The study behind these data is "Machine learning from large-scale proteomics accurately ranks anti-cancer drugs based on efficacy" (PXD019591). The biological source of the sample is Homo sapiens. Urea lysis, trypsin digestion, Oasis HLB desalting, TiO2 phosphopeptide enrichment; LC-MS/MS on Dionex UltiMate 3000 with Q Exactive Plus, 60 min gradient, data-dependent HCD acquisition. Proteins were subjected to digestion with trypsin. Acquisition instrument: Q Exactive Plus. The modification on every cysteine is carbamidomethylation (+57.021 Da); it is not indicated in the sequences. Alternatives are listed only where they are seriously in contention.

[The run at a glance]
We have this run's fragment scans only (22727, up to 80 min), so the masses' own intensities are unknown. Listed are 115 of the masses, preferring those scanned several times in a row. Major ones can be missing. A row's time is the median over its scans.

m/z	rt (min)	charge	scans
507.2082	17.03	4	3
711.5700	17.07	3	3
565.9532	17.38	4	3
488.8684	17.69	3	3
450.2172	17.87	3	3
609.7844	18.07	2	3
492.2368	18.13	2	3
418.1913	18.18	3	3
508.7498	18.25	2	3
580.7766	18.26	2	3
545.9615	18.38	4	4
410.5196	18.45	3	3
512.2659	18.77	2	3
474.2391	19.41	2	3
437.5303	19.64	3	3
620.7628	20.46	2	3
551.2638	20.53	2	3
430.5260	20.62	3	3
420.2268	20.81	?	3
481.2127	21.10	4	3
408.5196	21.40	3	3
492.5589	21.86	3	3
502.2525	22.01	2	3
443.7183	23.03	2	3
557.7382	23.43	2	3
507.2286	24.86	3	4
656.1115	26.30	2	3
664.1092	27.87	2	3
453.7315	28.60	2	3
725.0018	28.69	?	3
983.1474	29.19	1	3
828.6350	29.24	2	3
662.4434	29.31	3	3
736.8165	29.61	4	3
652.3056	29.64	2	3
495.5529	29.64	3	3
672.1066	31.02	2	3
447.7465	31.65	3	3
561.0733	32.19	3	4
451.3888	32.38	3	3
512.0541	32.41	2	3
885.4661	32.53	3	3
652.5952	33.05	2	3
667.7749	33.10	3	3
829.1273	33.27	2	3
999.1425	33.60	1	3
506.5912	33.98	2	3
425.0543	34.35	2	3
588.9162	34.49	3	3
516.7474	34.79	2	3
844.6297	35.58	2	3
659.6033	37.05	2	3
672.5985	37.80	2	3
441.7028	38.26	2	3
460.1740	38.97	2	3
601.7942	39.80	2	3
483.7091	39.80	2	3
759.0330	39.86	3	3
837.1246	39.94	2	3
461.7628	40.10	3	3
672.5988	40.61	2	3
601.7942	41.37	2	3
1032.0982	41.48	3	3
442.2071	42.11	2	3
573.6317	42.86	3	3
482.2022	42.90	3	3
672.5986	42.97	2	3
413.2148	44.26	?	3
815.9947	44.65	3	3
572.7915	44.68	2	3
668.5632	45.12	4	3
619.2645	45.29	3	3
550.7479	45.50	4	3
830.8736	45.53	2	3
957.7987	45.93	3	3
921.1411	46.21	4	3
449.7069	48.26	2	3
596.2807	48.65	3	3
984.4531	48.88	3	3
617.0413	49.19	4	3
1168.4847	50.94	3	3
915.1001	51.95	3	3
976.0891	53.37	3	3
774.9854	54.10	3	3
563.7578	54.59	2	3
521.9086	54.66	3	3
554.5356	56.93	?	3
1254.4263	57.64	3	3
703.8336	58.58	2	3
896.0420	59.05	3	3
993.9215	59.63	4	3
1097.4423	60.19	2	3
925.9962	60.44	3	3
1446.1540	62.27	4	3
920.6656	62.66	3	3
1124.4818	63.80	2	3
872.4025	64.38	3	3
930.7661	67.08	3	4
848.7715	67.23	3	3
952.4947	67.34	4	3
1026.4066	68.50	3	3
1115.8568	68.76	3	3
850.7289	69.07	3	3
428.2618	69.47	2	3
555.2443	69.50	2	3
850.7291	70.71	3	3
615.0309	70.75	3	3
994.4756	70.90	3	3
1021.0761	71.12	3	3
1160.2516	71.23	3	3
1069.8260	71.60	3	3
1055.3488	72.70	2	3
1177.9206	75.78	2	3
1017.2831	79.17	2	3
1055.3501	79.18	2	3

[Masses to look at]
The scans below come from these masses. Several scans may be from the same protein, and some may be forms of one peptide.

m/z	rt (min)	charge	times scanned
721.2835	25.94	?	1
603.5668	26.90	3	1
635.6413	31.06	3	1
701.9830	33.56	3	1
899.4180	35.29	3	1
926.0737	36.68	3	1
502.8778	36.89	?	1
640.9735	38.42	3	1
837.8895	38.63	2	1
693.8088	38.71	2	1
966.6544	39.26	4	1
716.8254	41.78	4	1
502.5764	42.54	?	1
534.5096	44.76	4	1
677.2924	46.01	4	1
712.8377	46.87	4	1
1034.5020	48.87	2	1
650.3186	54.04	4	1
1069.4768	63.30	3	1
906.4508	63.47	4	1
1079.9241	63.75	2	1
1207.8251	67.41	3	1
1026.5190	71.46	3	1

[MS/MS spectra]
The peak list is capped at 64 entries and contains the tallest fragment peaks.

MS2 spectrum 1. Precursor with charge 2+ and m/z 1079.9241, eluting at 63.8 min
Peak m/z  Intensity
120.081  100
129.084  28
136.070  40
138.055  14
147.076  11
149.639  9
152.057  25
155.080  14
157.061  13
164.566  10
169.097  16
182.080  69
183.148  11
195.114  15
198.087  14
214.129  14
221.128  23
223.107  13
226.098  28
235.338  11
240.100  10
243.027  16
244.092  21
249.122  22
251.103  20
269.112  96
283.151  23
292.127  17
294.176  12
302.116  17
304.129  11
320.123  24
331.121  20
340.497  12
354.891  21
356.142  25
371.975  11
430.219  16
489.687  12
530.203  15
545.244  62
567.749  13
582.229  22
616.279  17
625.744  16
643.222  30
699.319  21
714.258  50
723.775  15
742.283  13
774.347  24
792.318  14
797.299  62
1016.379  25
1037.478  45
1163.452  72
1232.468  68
Labelled peaks: 120.081 immonium F; 182.080 y1; 214.129 b2; 221.128 internal-TF-CO; 249.122 internal-TF; 251.103 y2-H2O; 269.112 y2; 283.151 b3-H3PO4; 292.127 internal-SGF; 356.142 y3; 430.219 b4-H3PO4; 530.203 y5; 545.244 b5-H3PO4; 582.229 b11 2+; 616.279 b6-H3PO4; 625.744 b12 2+; 643.222 b5; 714.258 b6; 774.347 b8-H3PO4; 797.299 b7-H2O; 1016.379 b10; 1163.452 b11; 1232.468 b12-H2O
Interpretation: RGS[Phospho]FDATGSGFSMTFSSSSY
Match confidence: confident, 99%
Protein: Plectin (PLEC, Q15149)

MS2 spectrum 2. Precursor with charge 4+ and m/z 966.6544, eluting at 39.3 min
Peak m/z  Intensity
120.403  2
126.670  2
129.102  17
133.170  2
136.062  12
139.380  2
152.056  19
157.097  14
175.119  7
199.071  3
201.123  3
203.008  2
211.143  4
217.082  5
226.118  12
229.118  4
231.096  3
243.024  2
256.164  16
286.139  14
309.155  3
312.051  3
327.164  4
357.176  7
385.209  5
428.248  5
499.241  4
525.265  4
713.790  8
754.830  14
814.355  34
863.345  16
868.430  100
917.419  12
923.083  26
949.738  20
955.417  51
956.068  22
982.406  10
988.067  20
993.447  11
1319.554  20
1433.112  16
Labelled peaks: nothing assigned
Interpretation: unknown

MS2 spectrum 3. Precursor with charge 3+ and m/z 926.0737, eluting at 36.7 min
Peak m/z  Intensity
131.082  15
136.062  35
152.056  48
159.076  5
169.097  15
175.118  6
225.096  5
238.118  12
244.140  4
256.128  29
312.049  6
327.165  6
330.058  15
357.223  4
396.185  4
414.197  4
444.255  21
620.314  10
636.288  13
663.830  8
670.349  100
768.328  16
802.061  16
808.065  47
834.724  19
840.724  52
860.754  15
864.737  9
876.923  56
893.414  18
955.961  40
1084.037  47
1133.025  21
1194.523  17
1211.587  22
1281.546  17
Labelled peaks: 131.082 a2; 159.076 b2; 169.097 internal-AP; 175.118 y1; 225.096 internal-HS; 238.118 b3-H2O; 244.140 y2-H3PO4; 256.128 b3; 327.165 b4; 357.223 y3-H3PO4; 396.185 b5-H2O; 414.197 b5; 444.255 y4-H3PO4; 670.349 y6-H3PO4; 768.328 y6; 893.414 precursor-H3PO4 3+; 955.961 b21-H3PO4 2+; 1133.025 y22-H3PO4 2+; 1281.546 y12-H3PO4
Interpretation: SAPASPNHAGVLSAHSSGAQT[Phospho]PESLS[Phospho]R
Match confidence: possible, 50%
Also possible: SAPASPNHAGVLSAHSSGAQT[Phospho]PES[Phospho]LSR (unlikely, 30%)
The peaks do not settle the modification site.
Protein: Forkhead box protein K2 (FOXK2, Q01167)

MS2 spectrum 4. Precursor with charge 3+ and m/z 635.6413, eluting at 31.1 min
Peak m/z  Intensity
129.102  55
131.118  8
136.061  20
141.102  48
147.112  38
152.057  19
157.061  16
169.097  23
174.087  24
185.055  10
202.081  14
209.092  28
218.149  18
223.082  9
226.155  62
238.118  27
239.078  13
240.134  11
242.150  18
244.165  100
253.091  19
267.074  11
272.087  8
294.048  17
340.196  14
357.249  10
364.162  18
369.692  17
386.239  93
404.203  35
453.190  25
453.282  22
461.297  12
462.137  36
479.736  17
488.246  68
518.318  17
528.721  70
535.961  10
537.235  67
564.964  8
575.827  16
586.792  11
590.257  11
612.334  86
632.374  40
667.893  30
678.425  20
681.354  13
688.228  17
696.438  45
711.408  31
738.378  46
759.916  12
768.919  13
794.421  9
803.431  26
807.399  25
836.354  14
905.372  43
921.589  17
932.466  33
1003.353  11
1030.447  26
Labelled peaks: 129.102 y1-H2O; 147.112 y1; 174.087 a2; 185.055 b2-NH3; 202.081 b2; 226.155 y2-H2O; 244.165 y2; 340.196 internal-NPK; 357.249 y3; 453.282 internal-PNKL; 461.297 y8 2+; 518.318 y9 2+; 575.827 y10 2+; 632.374 y11 2+; 667.893 y12 2+; 678.425 internal-PKPNKL; 696.438 y6; 711.408 y13 2+; 759.916 y14-H2O 2+; 768.919 y14 2+; 803.431 y15-H3PO4 2+; 921.589 y8
Interpretation: NSS[Phospho]DSAIDNPKPNKLPK
Match confidence: probable, 95%
Protein: Transcriptional regulator ATRX (ATRX, P46100)

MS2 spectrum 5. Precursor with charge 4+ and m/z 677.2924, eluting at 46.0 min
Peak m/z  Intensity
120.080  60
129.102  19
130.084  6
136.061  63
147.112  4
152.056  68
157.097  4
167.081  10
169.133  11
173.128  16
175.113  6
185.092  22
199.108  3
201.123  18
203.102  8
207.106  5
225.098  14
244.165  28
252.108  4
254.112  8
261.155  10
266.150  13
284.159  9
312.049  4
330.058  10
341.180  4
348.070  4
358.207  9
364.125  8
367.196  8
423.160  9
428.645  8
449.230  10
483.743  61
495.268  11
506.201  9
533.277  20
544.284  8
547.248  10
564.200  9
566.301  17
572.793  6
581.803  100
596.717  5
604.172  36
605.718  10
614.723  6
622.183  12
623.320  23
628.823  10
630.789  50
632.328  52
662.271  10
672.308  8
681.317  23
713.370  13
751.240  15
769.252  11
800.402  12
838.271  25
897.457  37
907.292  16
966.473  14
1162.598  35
Labelled peaks: 120.080 immonium F; 129.102 y1-H2O; 130.084 y1-NH3; 147.112 y1; 157.097 internal-PS-CO; 167.081 internal-PS-H2O; 173.128 internal-TV-CO; 185.092 internal-PS; 199.108 internal-TP; 201.123 internal-TV; 203.102 internal-TT; 225.098 b2; 244.165 y2; 252.108 internal-HN; 341.180 y3-NH3; 358.207 y3; 364.125 internal-PVS[Phospho]; 423.160 b4-H3PO4; 428.645 b7 2+; 449.230 y8 2+; 483.743 y9-H3PO4 2+; 495.268 y4; 533.277 y10-H3PO4 2+; 564.200 b10-H2O 2+; 566.301 y5; 581.803 y11-H3PO4 2+; 604.172 b5-H2O; 614.723 b11-H2O 2+; 622.183 b5; 630.789 y11 2+; 632.328 y12-H3PO4 2+; 672.308 y12-H2O 2+; 681.317 y12 2+; 713.370 y6; 751.240 b6-H2O; 769.252 b6; 800.402 y7; 838.271 b7-H2O; 897.457 y8; 966.473 y9-H3PO4; 1162.598 y11-H3PO4
Interpretation: HSS[Phospho]ETFSSTTTVTPVS[Phospho]PSFAHNPK
Match confidence: probable, 90%
Also possible: HS[Phospho]SETFSSTTTVTPVS[Phospho]PSFAHNPK (unlikely, 5%)
The peaks do not settle the modification site.
Protein: Insulin receptor substrate 2 (IRS2, Q9Y4H2)

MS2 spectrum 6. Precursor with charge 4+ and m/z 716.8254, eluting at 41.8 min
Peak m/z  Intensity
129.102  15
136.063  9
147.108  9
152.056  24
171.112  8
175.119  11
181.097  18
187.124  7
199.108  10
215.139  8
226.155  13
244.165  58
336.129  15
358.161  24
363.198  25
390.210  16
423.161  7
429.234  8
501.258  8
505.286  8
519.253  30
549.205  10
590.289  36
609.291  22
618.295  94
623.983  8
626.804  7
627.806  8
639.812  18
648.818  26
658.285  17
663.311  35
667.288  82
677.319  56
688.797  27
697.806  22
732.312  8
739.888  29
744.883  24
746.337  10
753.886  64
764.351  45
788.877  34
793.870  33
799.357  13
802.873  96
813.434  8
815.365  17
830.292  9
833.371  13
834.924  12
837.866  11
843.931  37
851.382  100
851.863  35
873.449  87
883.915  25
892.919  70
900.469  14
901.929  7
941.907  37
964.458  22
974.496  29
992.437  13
Labelled peaks: 175.119 y1; 390.210 y3; 519.253 y4; 590.289 y5; 677.319 y6; 697.806 b12-H3PO4 2+; 746.337 y7-H2O; 764.351 y7; 802.873 b14-H3PO4 2+; 833.371 y8-H2O; 851.382 y8; 851.863 b14 2+; 901.929 b16-H3PO4 2+; 941.907 b16-H2O 2+; 964.458 y9
Interpretation: LREQGT[Phospho]ESRSST[Phospho]PLPTISSSAENTR
Match confidence: unlikely, 10%
Also possible: LREQGTES[Phospho]RSST[Phospho]PLPTISSSAENTR (unlikely, 10%); LREQGT[Phospho]ESRS[Phospho]STPLPTISSSAENTR (unlikely, 10%); LREQGTESRS[Phospho]ST[Phospho]PLPTISSSAENTR (unlikely, 10%)
The peaks do not settle the modification site.
Protein: Lamina-associated polypeptide 2, isoforms beta/gamma (TMPO, P42167), if the peptide is right

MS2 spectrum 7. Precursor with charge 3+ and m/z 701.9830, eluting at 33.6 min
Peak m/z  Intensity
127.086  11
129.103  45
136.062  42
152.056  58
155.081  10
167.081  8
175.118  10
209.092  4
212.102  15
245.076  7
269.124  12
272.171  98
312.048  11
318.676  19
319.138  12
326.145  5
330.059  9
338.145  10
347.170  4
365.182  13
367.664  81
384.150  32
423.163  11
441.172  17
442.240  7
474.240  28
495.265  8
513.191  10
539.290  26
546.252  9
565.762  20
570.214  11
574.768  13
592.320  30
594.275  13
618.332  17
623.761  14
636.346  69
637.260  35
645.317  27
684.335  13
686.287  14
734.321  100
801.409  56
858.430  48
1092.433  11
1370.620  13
Labelled peaks: 127.086 internal-GP-CO; 155.081 internal-GP; 175.118 y1; 212.102 internal-GPG; 245.076 internal-DE; 269.124 internal-GPGG; 272.171 y2; 318.676 y6-H3PO4 2+; 319.138 y5 2+; 367.664 y6 2+; 384.150 internal-PGGGD; 442.240 y4-H3PO4; 513.191 internal-PGGGDE; 539.290 y5-H3PO4; 546.252 b6; 574.768 y12-H3PO4 2+; 623.761 y12 2+; 636.346 y6-H3PO4; 645.317 b7; 684.335 b8-H2O; 734.321 y6; 801.409 b9; 858.430 b10; 1092.433 y10; 1370.620 b16
Interpretation: KSSEGGVGVGPGGGDEPPTS[Phospho]PR
Match confidence: probable, 85%
Protein: Insulin receptor substrate 2 (IRS2, Q9Y4H2)

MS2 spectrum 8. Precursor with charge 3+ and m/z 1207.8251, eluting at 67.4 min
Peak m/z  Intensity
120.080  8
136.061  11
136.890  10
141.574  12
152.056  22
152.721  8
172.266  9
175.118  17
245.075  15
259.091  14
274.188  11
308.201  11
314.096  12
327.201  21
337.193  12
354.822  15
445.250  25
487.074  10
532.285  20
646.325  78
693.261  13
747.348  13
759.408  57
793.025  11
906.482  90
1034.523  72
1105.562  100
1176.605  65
Labelled peaks: 120.080 b2-NH3 2+; 175.118 y1; 245.075 internal-ED; 259.091 internal-EE; 274.188 y2; 445.250 y4; 532.285 y5; 646.325 y6; 759.408 y7; 906.482 y8; 1034.523 y9; 1105.562 y10; 1176.605 y11
Interpretation: VREDDEDS[Phospho]DDDGSDEEIDESLAAQFLNSGNVR
Match confidence: possible, 40%
Also possible: VREDDEDSDDDGS[Phospho]DEEIDESLAAQFLNSGNVR (unlikely, 30%); VREDDEDSDDDGSDEEIDES[Phospho]LAAQFLNSGNVR (unlikely, 20%)
The peaks do not settle the modification site.
Protein: E3 ubiquitin-protein ligase TRIP12 (TRIP12, Q14669)

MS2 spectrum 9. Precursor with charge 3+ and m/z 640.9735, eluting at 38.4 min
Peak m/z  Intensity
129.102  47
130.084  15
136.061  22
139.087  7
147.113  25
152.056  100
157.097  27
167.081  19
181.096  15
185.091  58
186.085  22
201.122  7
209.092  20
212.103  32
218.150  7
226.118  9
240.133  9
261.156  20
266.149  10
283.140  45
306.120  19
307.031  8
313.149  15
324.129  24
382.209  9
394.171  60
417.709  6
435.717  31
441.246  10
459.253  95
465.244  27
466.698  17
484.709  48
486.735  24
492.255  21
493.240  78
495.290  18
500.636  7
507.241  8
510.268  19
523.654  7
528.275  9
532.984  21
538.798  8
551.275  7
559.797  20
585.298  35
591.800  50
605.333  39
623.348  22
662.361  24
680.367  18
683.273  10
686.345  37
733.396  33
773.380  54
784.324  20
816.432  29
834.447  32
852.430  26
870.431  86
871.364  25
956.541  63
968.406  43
Labelled peaks: 129.102 y1-H2O; 130.084 y1-NH3; 147.113 y1; 157.097 internal-PS-CO; 167.081 internal-PS-H2O; 185.091 internal-PS; 186.085 internal-GQ; 209.092 b2-NH3; 226.118 b2; 261.156 y2; 283.140 b3; 313.149 internal-PTN; 382.209 internal-PGQV; 394.171 b4-NH3; 435.717 y9-H3PO4 2+; 441.246 y4-H2O; 459.253 y4; 484.709 y9 2+; 492.255 b5-H2O; 493.240 b5-NH3; 495.290 internal-PGQVI; 510.268 b5; 528.275 y5-H3PO4; 585.298 y6-H3PO4; 605.333 b6-H2O; 623.348 b6; 662.361 b7-H2O; 680.367 b7; 683.273 y6; 686.345 y7-H3PO4; 733.396 b8-H2O; 773.380 y8-H3PO4; 784.324 y7; 834.447 b9-H2O; 870.431 y9-H3PO4; 871.364 y8; 968.406 y9
Interpretation: QPGQVIGATTPSTGS[Phospho]PTNK
Match confidence: confident, 98%
Protein: YEATS domain-containing protein 2 (YEATS2, Q9ULM3)

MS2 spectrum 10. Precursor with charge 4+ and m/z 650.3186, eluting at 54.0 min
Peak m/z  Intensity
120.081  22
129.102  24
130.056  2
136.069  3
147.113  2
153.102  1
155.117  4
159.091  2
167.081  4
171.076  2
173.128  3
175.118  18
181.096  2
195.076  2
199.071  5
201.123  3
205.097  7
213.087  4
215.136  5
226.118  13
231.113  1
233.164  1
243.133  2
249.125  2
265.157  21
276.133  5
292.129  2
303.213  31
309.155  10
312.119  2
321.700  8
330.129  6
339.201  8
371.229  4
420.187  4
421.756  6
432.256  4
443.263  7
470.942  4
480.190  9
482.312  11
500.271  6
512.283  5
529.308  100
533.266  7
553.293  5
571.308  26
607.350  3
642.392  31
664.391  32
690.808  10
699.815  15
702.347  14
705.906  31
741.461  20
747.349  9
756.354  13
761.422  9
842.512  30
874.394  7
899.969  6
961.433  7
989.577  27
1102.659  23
Labelled peaks: 120.081 immonium F; 173.128 internal-TV-CO; 175.118 y1; 201.123 internal-TV; 226.118 internal-PQ; 231.113 internal-FT-H2O; 243.133 internal-IE; 249.125 internal-FT; 265.157 y4 2+; 303.213 y2; 312.119 internal-EEA-H2O; 321.700 y5 2+; 330.129 internal-EEA; 339.201 internal-PQL; 371.229 b3; 421.756 y7 2+; 432.256 y3; 443.263 y11 3+; 500.271 b4; 512.283 y4-NH3; 529.308 y4; 553.293 b5-H2O; 571.308 b5; 607.350 y10-NH3 2+; 642.392 y5; 664.391 y11 2+; 699.815 b13-H3PO4 2+; 702.347 b6; 705.906 y12-H3PO4 2+; 741.461 y6; 756.354 b14-H3PO4 2+; 842.512 y7; 874.394 b8; 899.969 y16-H3PO4 2+; 961.433 b9; 989.577 y8; 1102.659 y9
Interpretation: KIEEAMDGSET[Phospho]PQLFTVLPEKR
Match confidence: confident, 98%
Protein: Splicing factor 3B subunit 2 (SF3B2, Q13435)

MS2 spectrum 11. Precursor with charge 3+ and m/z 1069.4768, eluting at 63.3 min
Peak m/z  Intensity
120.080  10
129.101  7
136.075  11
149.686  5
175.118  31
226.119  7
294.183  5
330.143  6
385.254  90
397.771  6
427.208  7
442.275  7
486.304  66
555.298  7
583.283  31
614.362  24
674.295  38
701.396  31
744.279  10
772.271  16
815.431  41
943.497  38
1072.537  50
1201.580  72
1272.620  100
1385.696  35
Labelled peaks: 136.075 immonium Y; 175.118 y1; 330.143 internal-QNS; 385.254 y3; 486.304 y4; 614.362 y5; 674.295 b6-H3PO4; 701.396 y6; 744.279 a6; 772.271 b6; 815.431 y7; 943.497 y8; 1072.537 y9; 1201.580 y10; 1272.620 y11; 1385.696 y12
Interpretation: YACS[Phospho]PLPSYLEGSGCVIAEEQNSQTPLR
Match confidence: probable, 90%
Protein: Nuclear pore complex protein Nup98-Nup96 (NUP98, P52948)

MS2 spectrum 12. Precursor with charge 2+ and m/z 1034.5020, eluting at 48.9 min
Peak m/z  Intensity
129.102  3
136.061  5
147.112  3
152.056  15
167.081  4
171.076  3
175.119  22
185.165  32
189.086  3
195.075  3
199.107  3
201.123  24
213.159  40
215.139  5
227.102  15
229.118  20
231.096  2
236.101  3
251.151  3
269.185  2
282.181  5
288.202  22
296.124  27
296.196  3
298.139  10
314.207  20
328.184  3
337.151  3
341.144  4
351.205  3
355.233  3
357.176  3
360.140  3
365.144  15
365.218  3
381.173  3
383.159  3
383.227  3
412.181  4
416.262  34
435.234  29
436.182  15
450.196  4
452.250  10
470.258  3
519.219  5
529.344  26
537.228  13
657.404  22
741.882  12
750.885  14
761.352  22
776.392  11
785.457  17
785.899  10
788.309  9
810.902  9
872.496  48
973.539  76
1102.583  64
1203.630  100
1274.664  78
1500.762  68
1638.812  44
Labelled peaks: 171.076 internal-TS-H2O; 175.119 y1; 185.165 a2; 189.086 internal-TS; 199.107 internal-PE-CO; 213.159 b2; 215.139 internal-LT; 227.102 internal-PE; 231.096 internal-TE; 288.202 y2; 296.196 b3-H2O; 298.139 internal-PEA; 314.207 b3; 355.233 internal-LQL; 383.227 b4-H2O; 416.262 y3; 470.258 b5-H3PO4; 529.344 y4; 657.404 y5; 741.882 y13-H2O 2+; 750.885 y13 2+; 785.457 y6; 872.496 y7; 973.539 y8; 1102.583 y9; 1203.630 y10; 1274.664 y11; 1500.762 y13
Interpretation: VLTSS[Phospho]PEATETSQQLQLR
Match confidence: possible, 60%
Also possible: VLTS[Phospho]SPEATETSQQLQLR (possible, 40%)
The peaks do not settle the modification site.
Protein: NFATC2-interacting protein (NFATC2IP, Q8NCF5)

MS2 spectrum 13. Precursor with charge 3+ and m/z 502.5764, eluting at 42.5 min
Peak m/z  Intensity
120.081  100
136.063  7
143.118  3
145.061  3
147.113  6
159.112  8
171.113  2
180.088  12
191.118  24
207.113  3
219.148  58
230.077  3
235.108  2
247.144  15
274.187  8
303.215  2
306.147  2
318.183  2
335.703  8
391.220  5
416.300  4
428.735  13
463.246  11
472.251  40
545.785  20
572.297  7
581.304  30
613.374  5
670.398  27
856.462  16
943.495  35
Labelled peaks: 120.081 immonium F; 143.118 internal-VA-CO; 145.061 internal-SG; 147.113 y1; 171.113 internal-VA; 207.113 internal-FS-CO; 219.148 a2; 235.108 internal-FS; 247.144 b2; 303.215 y2; 306.147 internal-AFS; 318.183 b3; 335.703 y6-H3PO4 2+; 416.300 y3; 428.735 y8-H3PO4 2+; 472.251 y9-H3PO4 2+; 545.785 y10-H3PO4 2+; 581.304 y11-H3PO4 2+; 613.374 y5-H3PO4; 670.398 y6-H3PO4; 856.462 y8-H3PO4; 943.495 y9-H3PO4
Interpretation: FVAFSGEGQS[Phospho]LRK
Match confidence: probable, 90%
Protein: Ubiquitin recognition factor in ER-associated degradation protein 1 (UFD1, Q92890)

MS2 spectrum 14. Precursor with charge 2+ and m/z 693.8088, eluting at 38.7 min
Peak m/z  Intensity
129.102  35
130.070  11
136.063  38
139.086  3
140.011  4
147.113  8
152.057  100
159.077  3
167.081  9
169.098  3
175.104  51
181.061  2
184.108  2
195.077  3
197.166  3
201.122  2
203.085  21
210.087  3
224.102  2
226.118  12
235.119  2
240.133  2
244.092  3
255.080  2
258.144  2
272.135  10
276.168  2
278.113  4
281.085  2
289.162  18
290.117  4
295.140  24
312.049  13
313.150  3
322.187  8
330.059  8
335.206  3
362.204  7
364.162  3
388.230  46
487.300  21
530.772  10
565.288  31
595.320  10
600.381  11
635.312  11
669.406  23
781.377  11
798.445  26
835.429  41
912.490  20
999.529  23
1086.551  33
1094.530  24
Labelled peaks: 203.085 b2; 272.135 y2-NH3; 289.162 y2; 290.117 b3; 335.206 y6-H3PO4 2+; 388.230 y3; 487.300 y4; 600.381 y5; 669.406 y6-H3PO4; 798.445 y7-H3PO4; 912.490 y8-H3PO4; 999.529 y9-H3PO4; 1086.551 y10-H3PO4
Interpretation: MASSNES[Phospho]LVVNR
Match confidence: confident, 99%
Protein: Lamina-associated polypeptide 2, isoforms beta/gamma (TMPO, P42167)

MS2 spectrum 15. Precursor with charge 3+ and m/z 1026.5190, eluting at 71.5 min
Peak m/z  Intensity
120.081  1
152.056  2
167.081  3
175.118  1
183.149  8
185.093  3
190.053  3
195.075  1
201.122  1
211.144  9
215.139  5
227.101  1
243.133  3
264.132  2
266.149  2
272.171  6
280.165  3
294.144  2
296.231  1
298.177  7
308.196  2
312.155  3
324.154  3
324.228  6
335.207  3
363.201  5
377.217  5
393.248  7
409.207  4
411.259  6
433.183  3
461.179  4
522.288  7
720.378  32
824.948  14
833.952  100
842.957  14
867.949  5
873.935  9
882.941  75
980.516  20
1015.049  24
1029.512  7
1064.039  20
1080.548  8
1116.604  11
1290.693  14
Labelled peaks: 167.081 internal-SP-H2O; 175.118 y1; 183.149 internal-PL-CO; 185.093 internal-SP; 201.122 internal-LS; 211.144 internal-PL; 215.139 a2; 243.133 b2; 272.171 y2; 280.165 internal-LSP-H2O; 298.177 internal-LSP; 308.196 internal-PPL; 312.155 b3-H2O; 324.228 internal-PLI; 363.201 y6-NH3 2+; 409.207 b4-H2O; 411.259 internal-LSPL; 461.179 internal-PS[Phospho]PV; 522.288 b5-H2O; 833.952 y15-H3PO4 2+; 873.935 y15-H2O 2+; 882.941 y15 2+; 1064.039 y19-H3PO4 2+; 1080.548 y9; 1290.693 y11
Interpretation: ELSPLISLPS[Phospho]PVPPLS[Phospho]PIHSNQQTLPR
Match confidence: likely, 80%
Also possible: ELS[Phospho]PLISLPSPVPPLS[Phospho]PIHSNQQTLPR (unlikely, 5%)
The peaks do not settle the modification site.
Protein: AF4/FMR2 family member 1 (AFF1, P51825)

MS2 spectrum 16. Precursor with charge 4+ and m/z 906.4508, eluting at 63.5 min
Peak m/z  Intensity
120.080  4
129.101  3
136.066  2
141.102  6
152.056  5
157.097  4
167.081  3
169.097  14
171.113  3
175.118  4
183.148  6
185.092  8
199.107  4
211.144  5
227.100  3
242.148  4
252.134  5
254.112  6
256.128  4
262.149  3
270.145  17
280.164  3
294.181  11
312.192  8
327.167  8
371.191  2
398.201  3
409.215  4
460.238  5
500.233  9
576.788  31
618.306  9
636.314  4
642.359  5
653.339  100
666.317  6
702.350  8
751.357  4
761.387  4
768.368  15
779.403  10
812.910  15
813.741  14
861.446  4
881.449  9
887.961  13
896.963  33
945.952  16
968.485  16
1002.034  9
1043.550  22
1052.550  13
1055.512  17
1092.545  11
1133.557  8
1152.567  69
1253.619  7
Labelled peaks: 120.080 immonium F; 141.102 internal-PA-CO; 157.097 internal-PS-CO; 167.081 internal-PS-H2O; 169.097 internal-PA; 171.113 internal-TP-CO; 175.118 y1; 183.148 internal-PL-CO; 185.092 internal-PS; 199.107 internal-TP; 211.144 internal-PL; 227.100 internal-EP; 242.148 internal-QL; 252.134 internal-TPA-H2O; 262.149 y2; 270.145 internal-TPA; 294.181 internal-PLT-H2O; 312.192 internal-PLT; 371.191 internal-TPAT; 409.215 y3; 500.233 internal-PSSLD; 576.788 y10 2+; 618.306 y11-H2O 2+; 636.314 y5-NH3; 653.339 y5; 666.317 b6; 702.350 y13-H2O 2+; 761.387 b7-H2O; 768.368 y6; 779.403 b7; 812.910 b15-H3PO4 2+; 861.446 b16-H3PO4 2+; 881.449 y7; 896.963 b17-H3PO4 2+; 945.952 b17 2+; 968.485 y8; 1002.034 b19-H3PO4 2+; 1052.550 b20-H3PO4 2+; 1055.512 y9; 1092.545 b20-H2O 2+; 1133.557 b10-H2O; 1152.567 y10; 1253.619 y11
Interpretation: ESQLAHIKDEPPPLS[Phospho]PAPLTPATPSSLDPFFSR
Match confidence: probable, 95%
Protein: E3 ubiquitin-protein ligase HUWE1 (HUWE1, Q7Z6Z7)

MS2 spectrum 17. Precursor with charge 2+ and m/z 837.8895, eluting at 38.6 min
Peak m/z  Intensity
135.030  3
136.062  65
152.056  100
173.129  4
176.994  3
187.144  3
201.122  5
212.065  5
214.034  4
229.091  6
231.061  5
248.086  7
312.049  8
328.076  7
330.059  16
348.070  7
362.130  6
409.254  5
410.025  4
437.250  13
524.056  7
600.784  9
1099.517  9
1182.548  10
Labelled peaks: nothing assigned
Interpretation: unassigned

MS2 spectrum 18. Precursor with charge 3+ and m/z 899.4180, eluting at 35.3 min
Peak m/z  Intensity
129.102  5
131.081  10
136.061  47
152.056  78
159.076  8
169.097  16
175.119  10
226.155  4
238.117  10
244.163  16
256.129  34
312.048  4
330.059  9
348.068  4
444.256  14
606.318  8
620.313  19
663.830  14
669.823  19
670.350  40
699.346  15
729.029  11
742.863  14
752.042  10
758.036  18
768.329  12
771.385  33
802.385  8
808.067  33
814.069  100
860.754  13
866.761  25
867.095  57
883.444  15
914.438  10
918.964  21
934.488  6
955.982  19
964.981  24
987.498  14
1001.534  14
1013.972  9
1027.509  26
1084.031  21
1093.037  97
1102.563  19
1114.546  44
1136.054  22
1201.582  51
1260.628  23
Labelled peaks: 131.081 a2; 159.076 b2; 169.097 internal-AP; 175.119 y1; 238.117 b3-H2O; 256.129 b3; 444.256 y4-H3PO4; 669.823 y13-H3PO4 2+; 670.350 y6-H3PO4; 699.346 b15 2+; 742.863 b16 2+; 768.329 y6; 866.761 precursor-H3PO4 3+; 867.095 precursor-H3PO4 3+ iso1; 883.444 y18-H3PO4 2+; 914.438 b20 2+; 918.964 y19-H3PO4 2+; 987.498 y20-H3PO4 2+; 1027.509 y10-H3PO4; 1093.037 y22-H3PO4 2+; 1102.563 b12; 1114.546 y11-H3PO4; 1201.582 y12-H3PO4; 1260.628 b14
Interpretation: SAPASPNHAGVLSAHSSGAQTPES[Phospho]LSR
Match confidence: possible, 50%
Also possible: SAPASPNHAGVLSAHSSGAQTPESLS[Phospho]R (possible, 45%)
The peaks do not settle the modification site.
Protein: Forkhead box protein K2 (FOXK2, Q01167)

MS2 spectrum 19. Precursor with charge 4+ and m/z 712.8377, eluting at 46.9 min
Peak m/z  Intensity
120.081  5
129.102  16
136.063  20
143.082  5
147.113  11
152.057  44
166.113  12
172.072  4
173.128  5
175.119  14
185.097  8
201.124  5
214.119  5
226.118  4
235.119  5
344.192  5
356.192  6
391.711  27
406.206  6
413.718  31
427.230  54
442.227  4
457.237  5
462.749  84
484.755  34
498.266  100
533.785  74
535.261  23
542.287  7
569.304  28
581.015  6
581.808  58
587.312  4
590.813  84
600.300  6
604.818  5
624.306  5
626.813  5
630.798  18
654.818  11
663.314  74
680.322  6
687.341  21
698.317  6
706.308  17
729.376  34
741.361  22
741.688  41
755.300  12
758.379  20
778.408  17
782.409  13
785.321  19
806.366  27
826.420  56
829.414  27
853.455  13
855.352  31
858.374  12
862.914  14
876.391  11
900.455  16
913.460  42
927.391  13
Labelled peaks: 120.081 immonium F; 129.102 y1-H2O; 147.113 y1; 173.128 a2; 201.124 b2; 413.718 y7 2+; 457.237 y8 2+; 729.376 y6; 806.366 b15-H3PO4 2+; 826.420 y7; 855.352 b15 2+; 862.914 b16-H3PO4 2+; 913.460 y8
Interpretation: LSPHAFKTES[Phospho]GEETDLISPPQEEVK
Match confidence: unlikely, 35%
Also possible: LS[Phospho]PHAFKTESGEETDLISPPQEEVK (unlikely, 25%); LSPHAFKT[Phospho]ESGEETDLISPPQEEVK (unlikely, 25%)
The peaks do not settle the modification site.
Protein: Trans-Golgi network integral membrane protein 2 (TGOLN2, O43493)

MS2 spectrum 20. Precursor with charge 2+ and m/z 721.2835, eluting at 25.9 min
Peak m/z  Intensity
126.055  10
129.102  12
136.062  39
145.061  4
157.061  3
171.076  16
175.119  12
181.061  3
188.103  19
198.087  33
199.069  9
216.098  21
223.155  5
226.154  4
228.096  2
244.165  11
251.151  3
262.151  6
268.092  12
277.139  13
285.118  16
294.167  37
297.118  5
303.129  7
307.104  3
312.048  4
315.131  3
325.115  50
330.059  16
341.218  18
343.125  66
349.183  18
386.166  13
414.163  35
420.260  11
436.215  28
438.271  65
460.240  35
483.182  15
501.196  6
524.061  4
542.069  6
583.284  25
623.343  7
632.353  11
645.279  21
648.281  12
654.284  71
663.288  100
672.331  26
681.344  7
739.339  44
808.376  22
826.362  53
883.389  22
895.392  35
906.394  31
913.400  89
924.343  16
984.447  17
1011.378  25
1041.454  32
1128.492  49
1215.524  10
Labelled peaks: 145.061 internal-SG; 175.119 y1; 188.103 a2; 198.087 b2-H2O; 199.069 b2-NH3; 216.098 b2; 262.151 y2; 285.118 b3-H2O; 303.129 b3; 343.125 b4-NH3; 349.183 y3; 414.163 b5-NH3; 436.215 y4; 501.196 b6-NH3; 583.284 y5; 739.339 y7-H3PO4; 826.362 y8-H3PO4; 913.400 y9-H3PO4; 924.343 y8; 984.447 y10-H3PO4; 1011.378 y9; 1041.454 y11-H3PO4; 1128.492 y12-H3PO4; 1215.524 y13-H3PO4
Interpretation: QSSGASSSS[Phospho]FSSSR
Match confidence: possible, 55%
Also possible: QSSGASSS[Phospho]SFSSSR (possible, 40%)
The peaks do not settle the modification site.
Protein: ATP-dependent RNA helicase DDX3X (DDX3X, O00571)

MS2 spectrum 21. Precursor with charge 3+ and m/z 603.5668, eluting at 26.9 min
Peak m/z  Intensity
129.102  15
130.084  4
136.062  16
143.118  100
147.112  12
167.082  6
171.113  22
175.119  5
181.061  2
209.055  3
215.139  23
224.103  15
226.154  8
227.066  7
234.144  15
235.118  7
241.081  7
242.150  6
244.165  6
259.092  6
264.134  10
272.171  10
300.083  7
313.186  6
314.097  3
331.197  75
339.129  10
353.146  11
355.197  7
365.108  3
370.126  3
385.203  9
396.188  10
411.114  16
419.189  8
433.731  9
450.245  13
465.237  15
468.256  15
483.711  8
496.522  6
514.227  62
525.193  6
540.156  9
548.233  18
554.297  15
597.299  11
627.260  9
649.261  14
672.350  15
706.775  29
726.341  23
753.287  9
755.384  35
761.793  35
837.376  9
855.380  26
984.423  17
Labelled peaks: 129.102 y1-H2O; 130.084 y1-NH3; 143.118 a2; 147.112 y1; 171.113 b2; 234.144 y2; 235.118 internal-HP; 241.081 internal-EE-H2O; 242.150 internal-LQ; 259.092 internal-EE; 313.186 y3-H2O; 331.197 y3; 396.188 b4-H2O; 419.189 y7-H2O 2+; 450.245 y4-H2O; 468.256 y4; 483.711 y8-H2O 2+; 525.193 internal-EEEH; 548.233 y9-H2O 2+; 597.299 y5; 649.261 y11-H3PO4 2+; 706.775 y12-H3PO4 2+; 726.341 y6; 837.376 y7-H2O; 855.380 y7; 984.423 y8
Interpretation: GLQDS[Phospho]DEEEEEHPSK
Match confidence: confident, 99%
Protein: Nuclear pore complex protein Nup98-Nup96 (NUP98, P52948)

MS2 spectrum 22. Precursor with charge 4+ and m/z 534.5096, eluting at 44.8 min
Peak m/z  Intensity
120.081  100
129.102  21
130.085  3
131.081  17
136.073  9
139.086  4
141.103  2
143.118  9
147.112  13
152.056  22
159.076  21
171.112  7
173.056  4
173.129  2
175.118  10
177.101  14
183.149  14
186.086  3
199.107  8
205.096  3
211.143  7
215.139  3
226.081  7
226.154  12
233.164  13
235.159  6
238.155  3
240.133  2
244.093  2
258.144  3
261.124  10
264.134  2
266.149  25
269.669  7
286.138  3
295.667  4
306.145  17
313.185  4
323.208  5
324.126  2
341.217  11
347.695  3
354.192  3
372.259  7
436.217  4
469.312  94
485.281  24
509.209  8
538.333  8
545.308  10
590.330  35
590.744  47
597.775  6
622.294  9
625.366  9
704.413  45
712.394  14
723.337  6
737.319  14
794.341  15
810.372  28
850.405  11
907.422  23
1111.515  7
Labelled peaks: 120.081 immonium F; 129.102 y1-H2O; 130.085 y1-NH3; 131.081 a2; 143.118 internal-LG-CO; 147.112 y1; 159.076 b2; 171.112 internal-LG; 173.056 internal-DG; 177.101 internal-GF-CO; 186.086 internal-GQ; 205.096 internal-GF; 226.154 internal-PK; 235.159 y4 2+; 240.133 internal-GLS-H2O; 258.144 internal-GLS; 269.669 y5-H3PO4 2+; 286.138 internal-LDG; 306.145 b3; 313.185 y6-H3PO4 2+; 323.208 internal-PPK; 372.259 y3; 469.312 y4; 538.333 y5-H3PO4; 597.775 b12-H2O 2+; 625.366 y6-H3PO4; 712.394 y7-H3PO4; 723.337 y6; 810.372 y7
Interpretation: TGFLGEHGQLDGLSSS[Phospho]PPKK
Match confidence: probable, 90%
Protein: UBX domain-containing protein 7 (UBXN7, O94888)

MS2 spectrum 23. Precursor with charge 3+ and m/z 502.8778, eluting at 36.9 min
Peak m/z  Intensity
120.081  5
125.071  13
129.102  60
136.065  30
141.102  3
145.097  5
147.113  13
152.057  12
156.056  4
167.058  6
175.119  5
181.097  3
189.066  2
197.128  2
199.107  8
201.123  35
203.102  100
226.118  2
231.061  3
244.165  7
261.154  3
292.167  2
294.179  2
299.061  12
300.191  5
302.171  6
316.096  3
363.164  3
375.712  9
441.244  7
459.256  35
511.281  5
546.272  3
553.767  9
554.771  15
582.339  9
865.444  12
Labelled peaks: 129.102 y1-H2O; 147.113 y1; 261.154 y2; 294.179 y5 2+; 316.096 b3-H3PO4; 375.712 y6 2+; 441.244 y4-H2O; 459.256 y4; 865.444 y7
Interpretation: S[Phospho]MDDIDYKPTNK
Match confidence: confident, 99%
Protein: DENN domain-containing protein 1B (DENND1B, Q6P3S1)

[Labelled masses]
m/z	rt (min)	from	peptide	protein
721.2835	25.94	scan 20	QSSGASSSS[Phospho]FSSSR (site uncertain)	DDX3X
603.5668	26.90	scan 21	GLQDS[Phospho]DEEEEEHPSK	NUP98
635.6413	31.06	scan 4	NSS[Phospho]DSAIDNPKPNKLPK	ATRX
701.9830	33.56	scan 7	KSSEGGVGVGPGGGDEPPTS[Phospho]PR	IRS2
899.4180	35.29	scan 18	SAPASPNHAGVLSAHSSGAQTPES[Phospho]LSR (site uncertain)	FOXK2
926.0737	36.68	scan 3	SAPASPNHAGVLSAHSSGAQT[Phospho]PESLS[Phospho]R (site uncertain)	FOXK2
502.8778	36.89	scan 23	S[Phospho]MDDIDYKPTNK	DENND1B
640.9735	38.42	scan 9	QPGQVIGATTPSTGS[Phospho]PTNK	YEATS2
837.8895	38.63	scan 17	unknown	-
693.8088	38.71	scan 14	MASSNES[Phospho]LVVNR	TMPO
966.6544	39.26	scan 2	unknown	-
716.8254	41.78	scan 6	LREQGT[Phospho]ESRSST[Phospho]PLPTISSSAENTR (only a guess)	TMPO, if the peptide is right
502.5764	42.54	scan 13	FVAFSGEGQS[Phospho]LRK	UFD1
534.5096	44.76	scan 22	TGFLGEHGQLDGLSSS[Phospho]PPKK	UBXN7
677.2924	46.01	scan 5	HSS[Phospho]ETFSSTTTVTPVS[Phospho]PSFAHNPK (site uncertain)	IRS2
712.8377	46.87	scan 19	LSPHAFKTES[Phospho]GEETDLISPPQEEVK (site uncertain)	TGOLN2
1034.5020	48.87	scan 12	VLTSS[Phospho]PEATETSQQLQLR (site uncertain)	NFATC2IP
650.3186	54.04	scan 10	KIEEAMDGSET[Phospho]PQLFTVLPEKR	SF3B2
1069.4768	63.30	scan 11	YACS[Phospho]PLPSYLEGSGCVIAEEQNSQTPLR	NUP98
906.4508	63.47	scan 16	ESQLAHIKDEPPPLS[Phospho]PAPLTPATPSSLDPFFSR	HUWE1
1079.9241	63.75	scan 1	RGS[Phospho]FDATGSGFSMTFSSSSY	PLEC
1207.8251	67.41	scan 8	VREDDEDS[Phospho]DDDGSDEEIDESLAAQFLNSGNVR (site uncertain)	TRIP12
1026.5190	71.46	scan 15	ELSPLISLPS[Phospho]PVPPLS[Phospho]PIHSNQQTLPR (site uncertain)	AFF1

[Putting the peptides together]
- Scans 5 and 7: 2 peptides of Insulin receptor substrate 2 (IRS2, Q9Y4H2). These scans cover residues 1147-1170 and 1184-1205 of its 1338 residues.
- Scans 11 and 21: 2 peptides of Nuclear pore complex protein Nup98-Nup96 (NUP98, P52948). These scans cover residues 884-898 and 1462-1489 of its 1817 residues.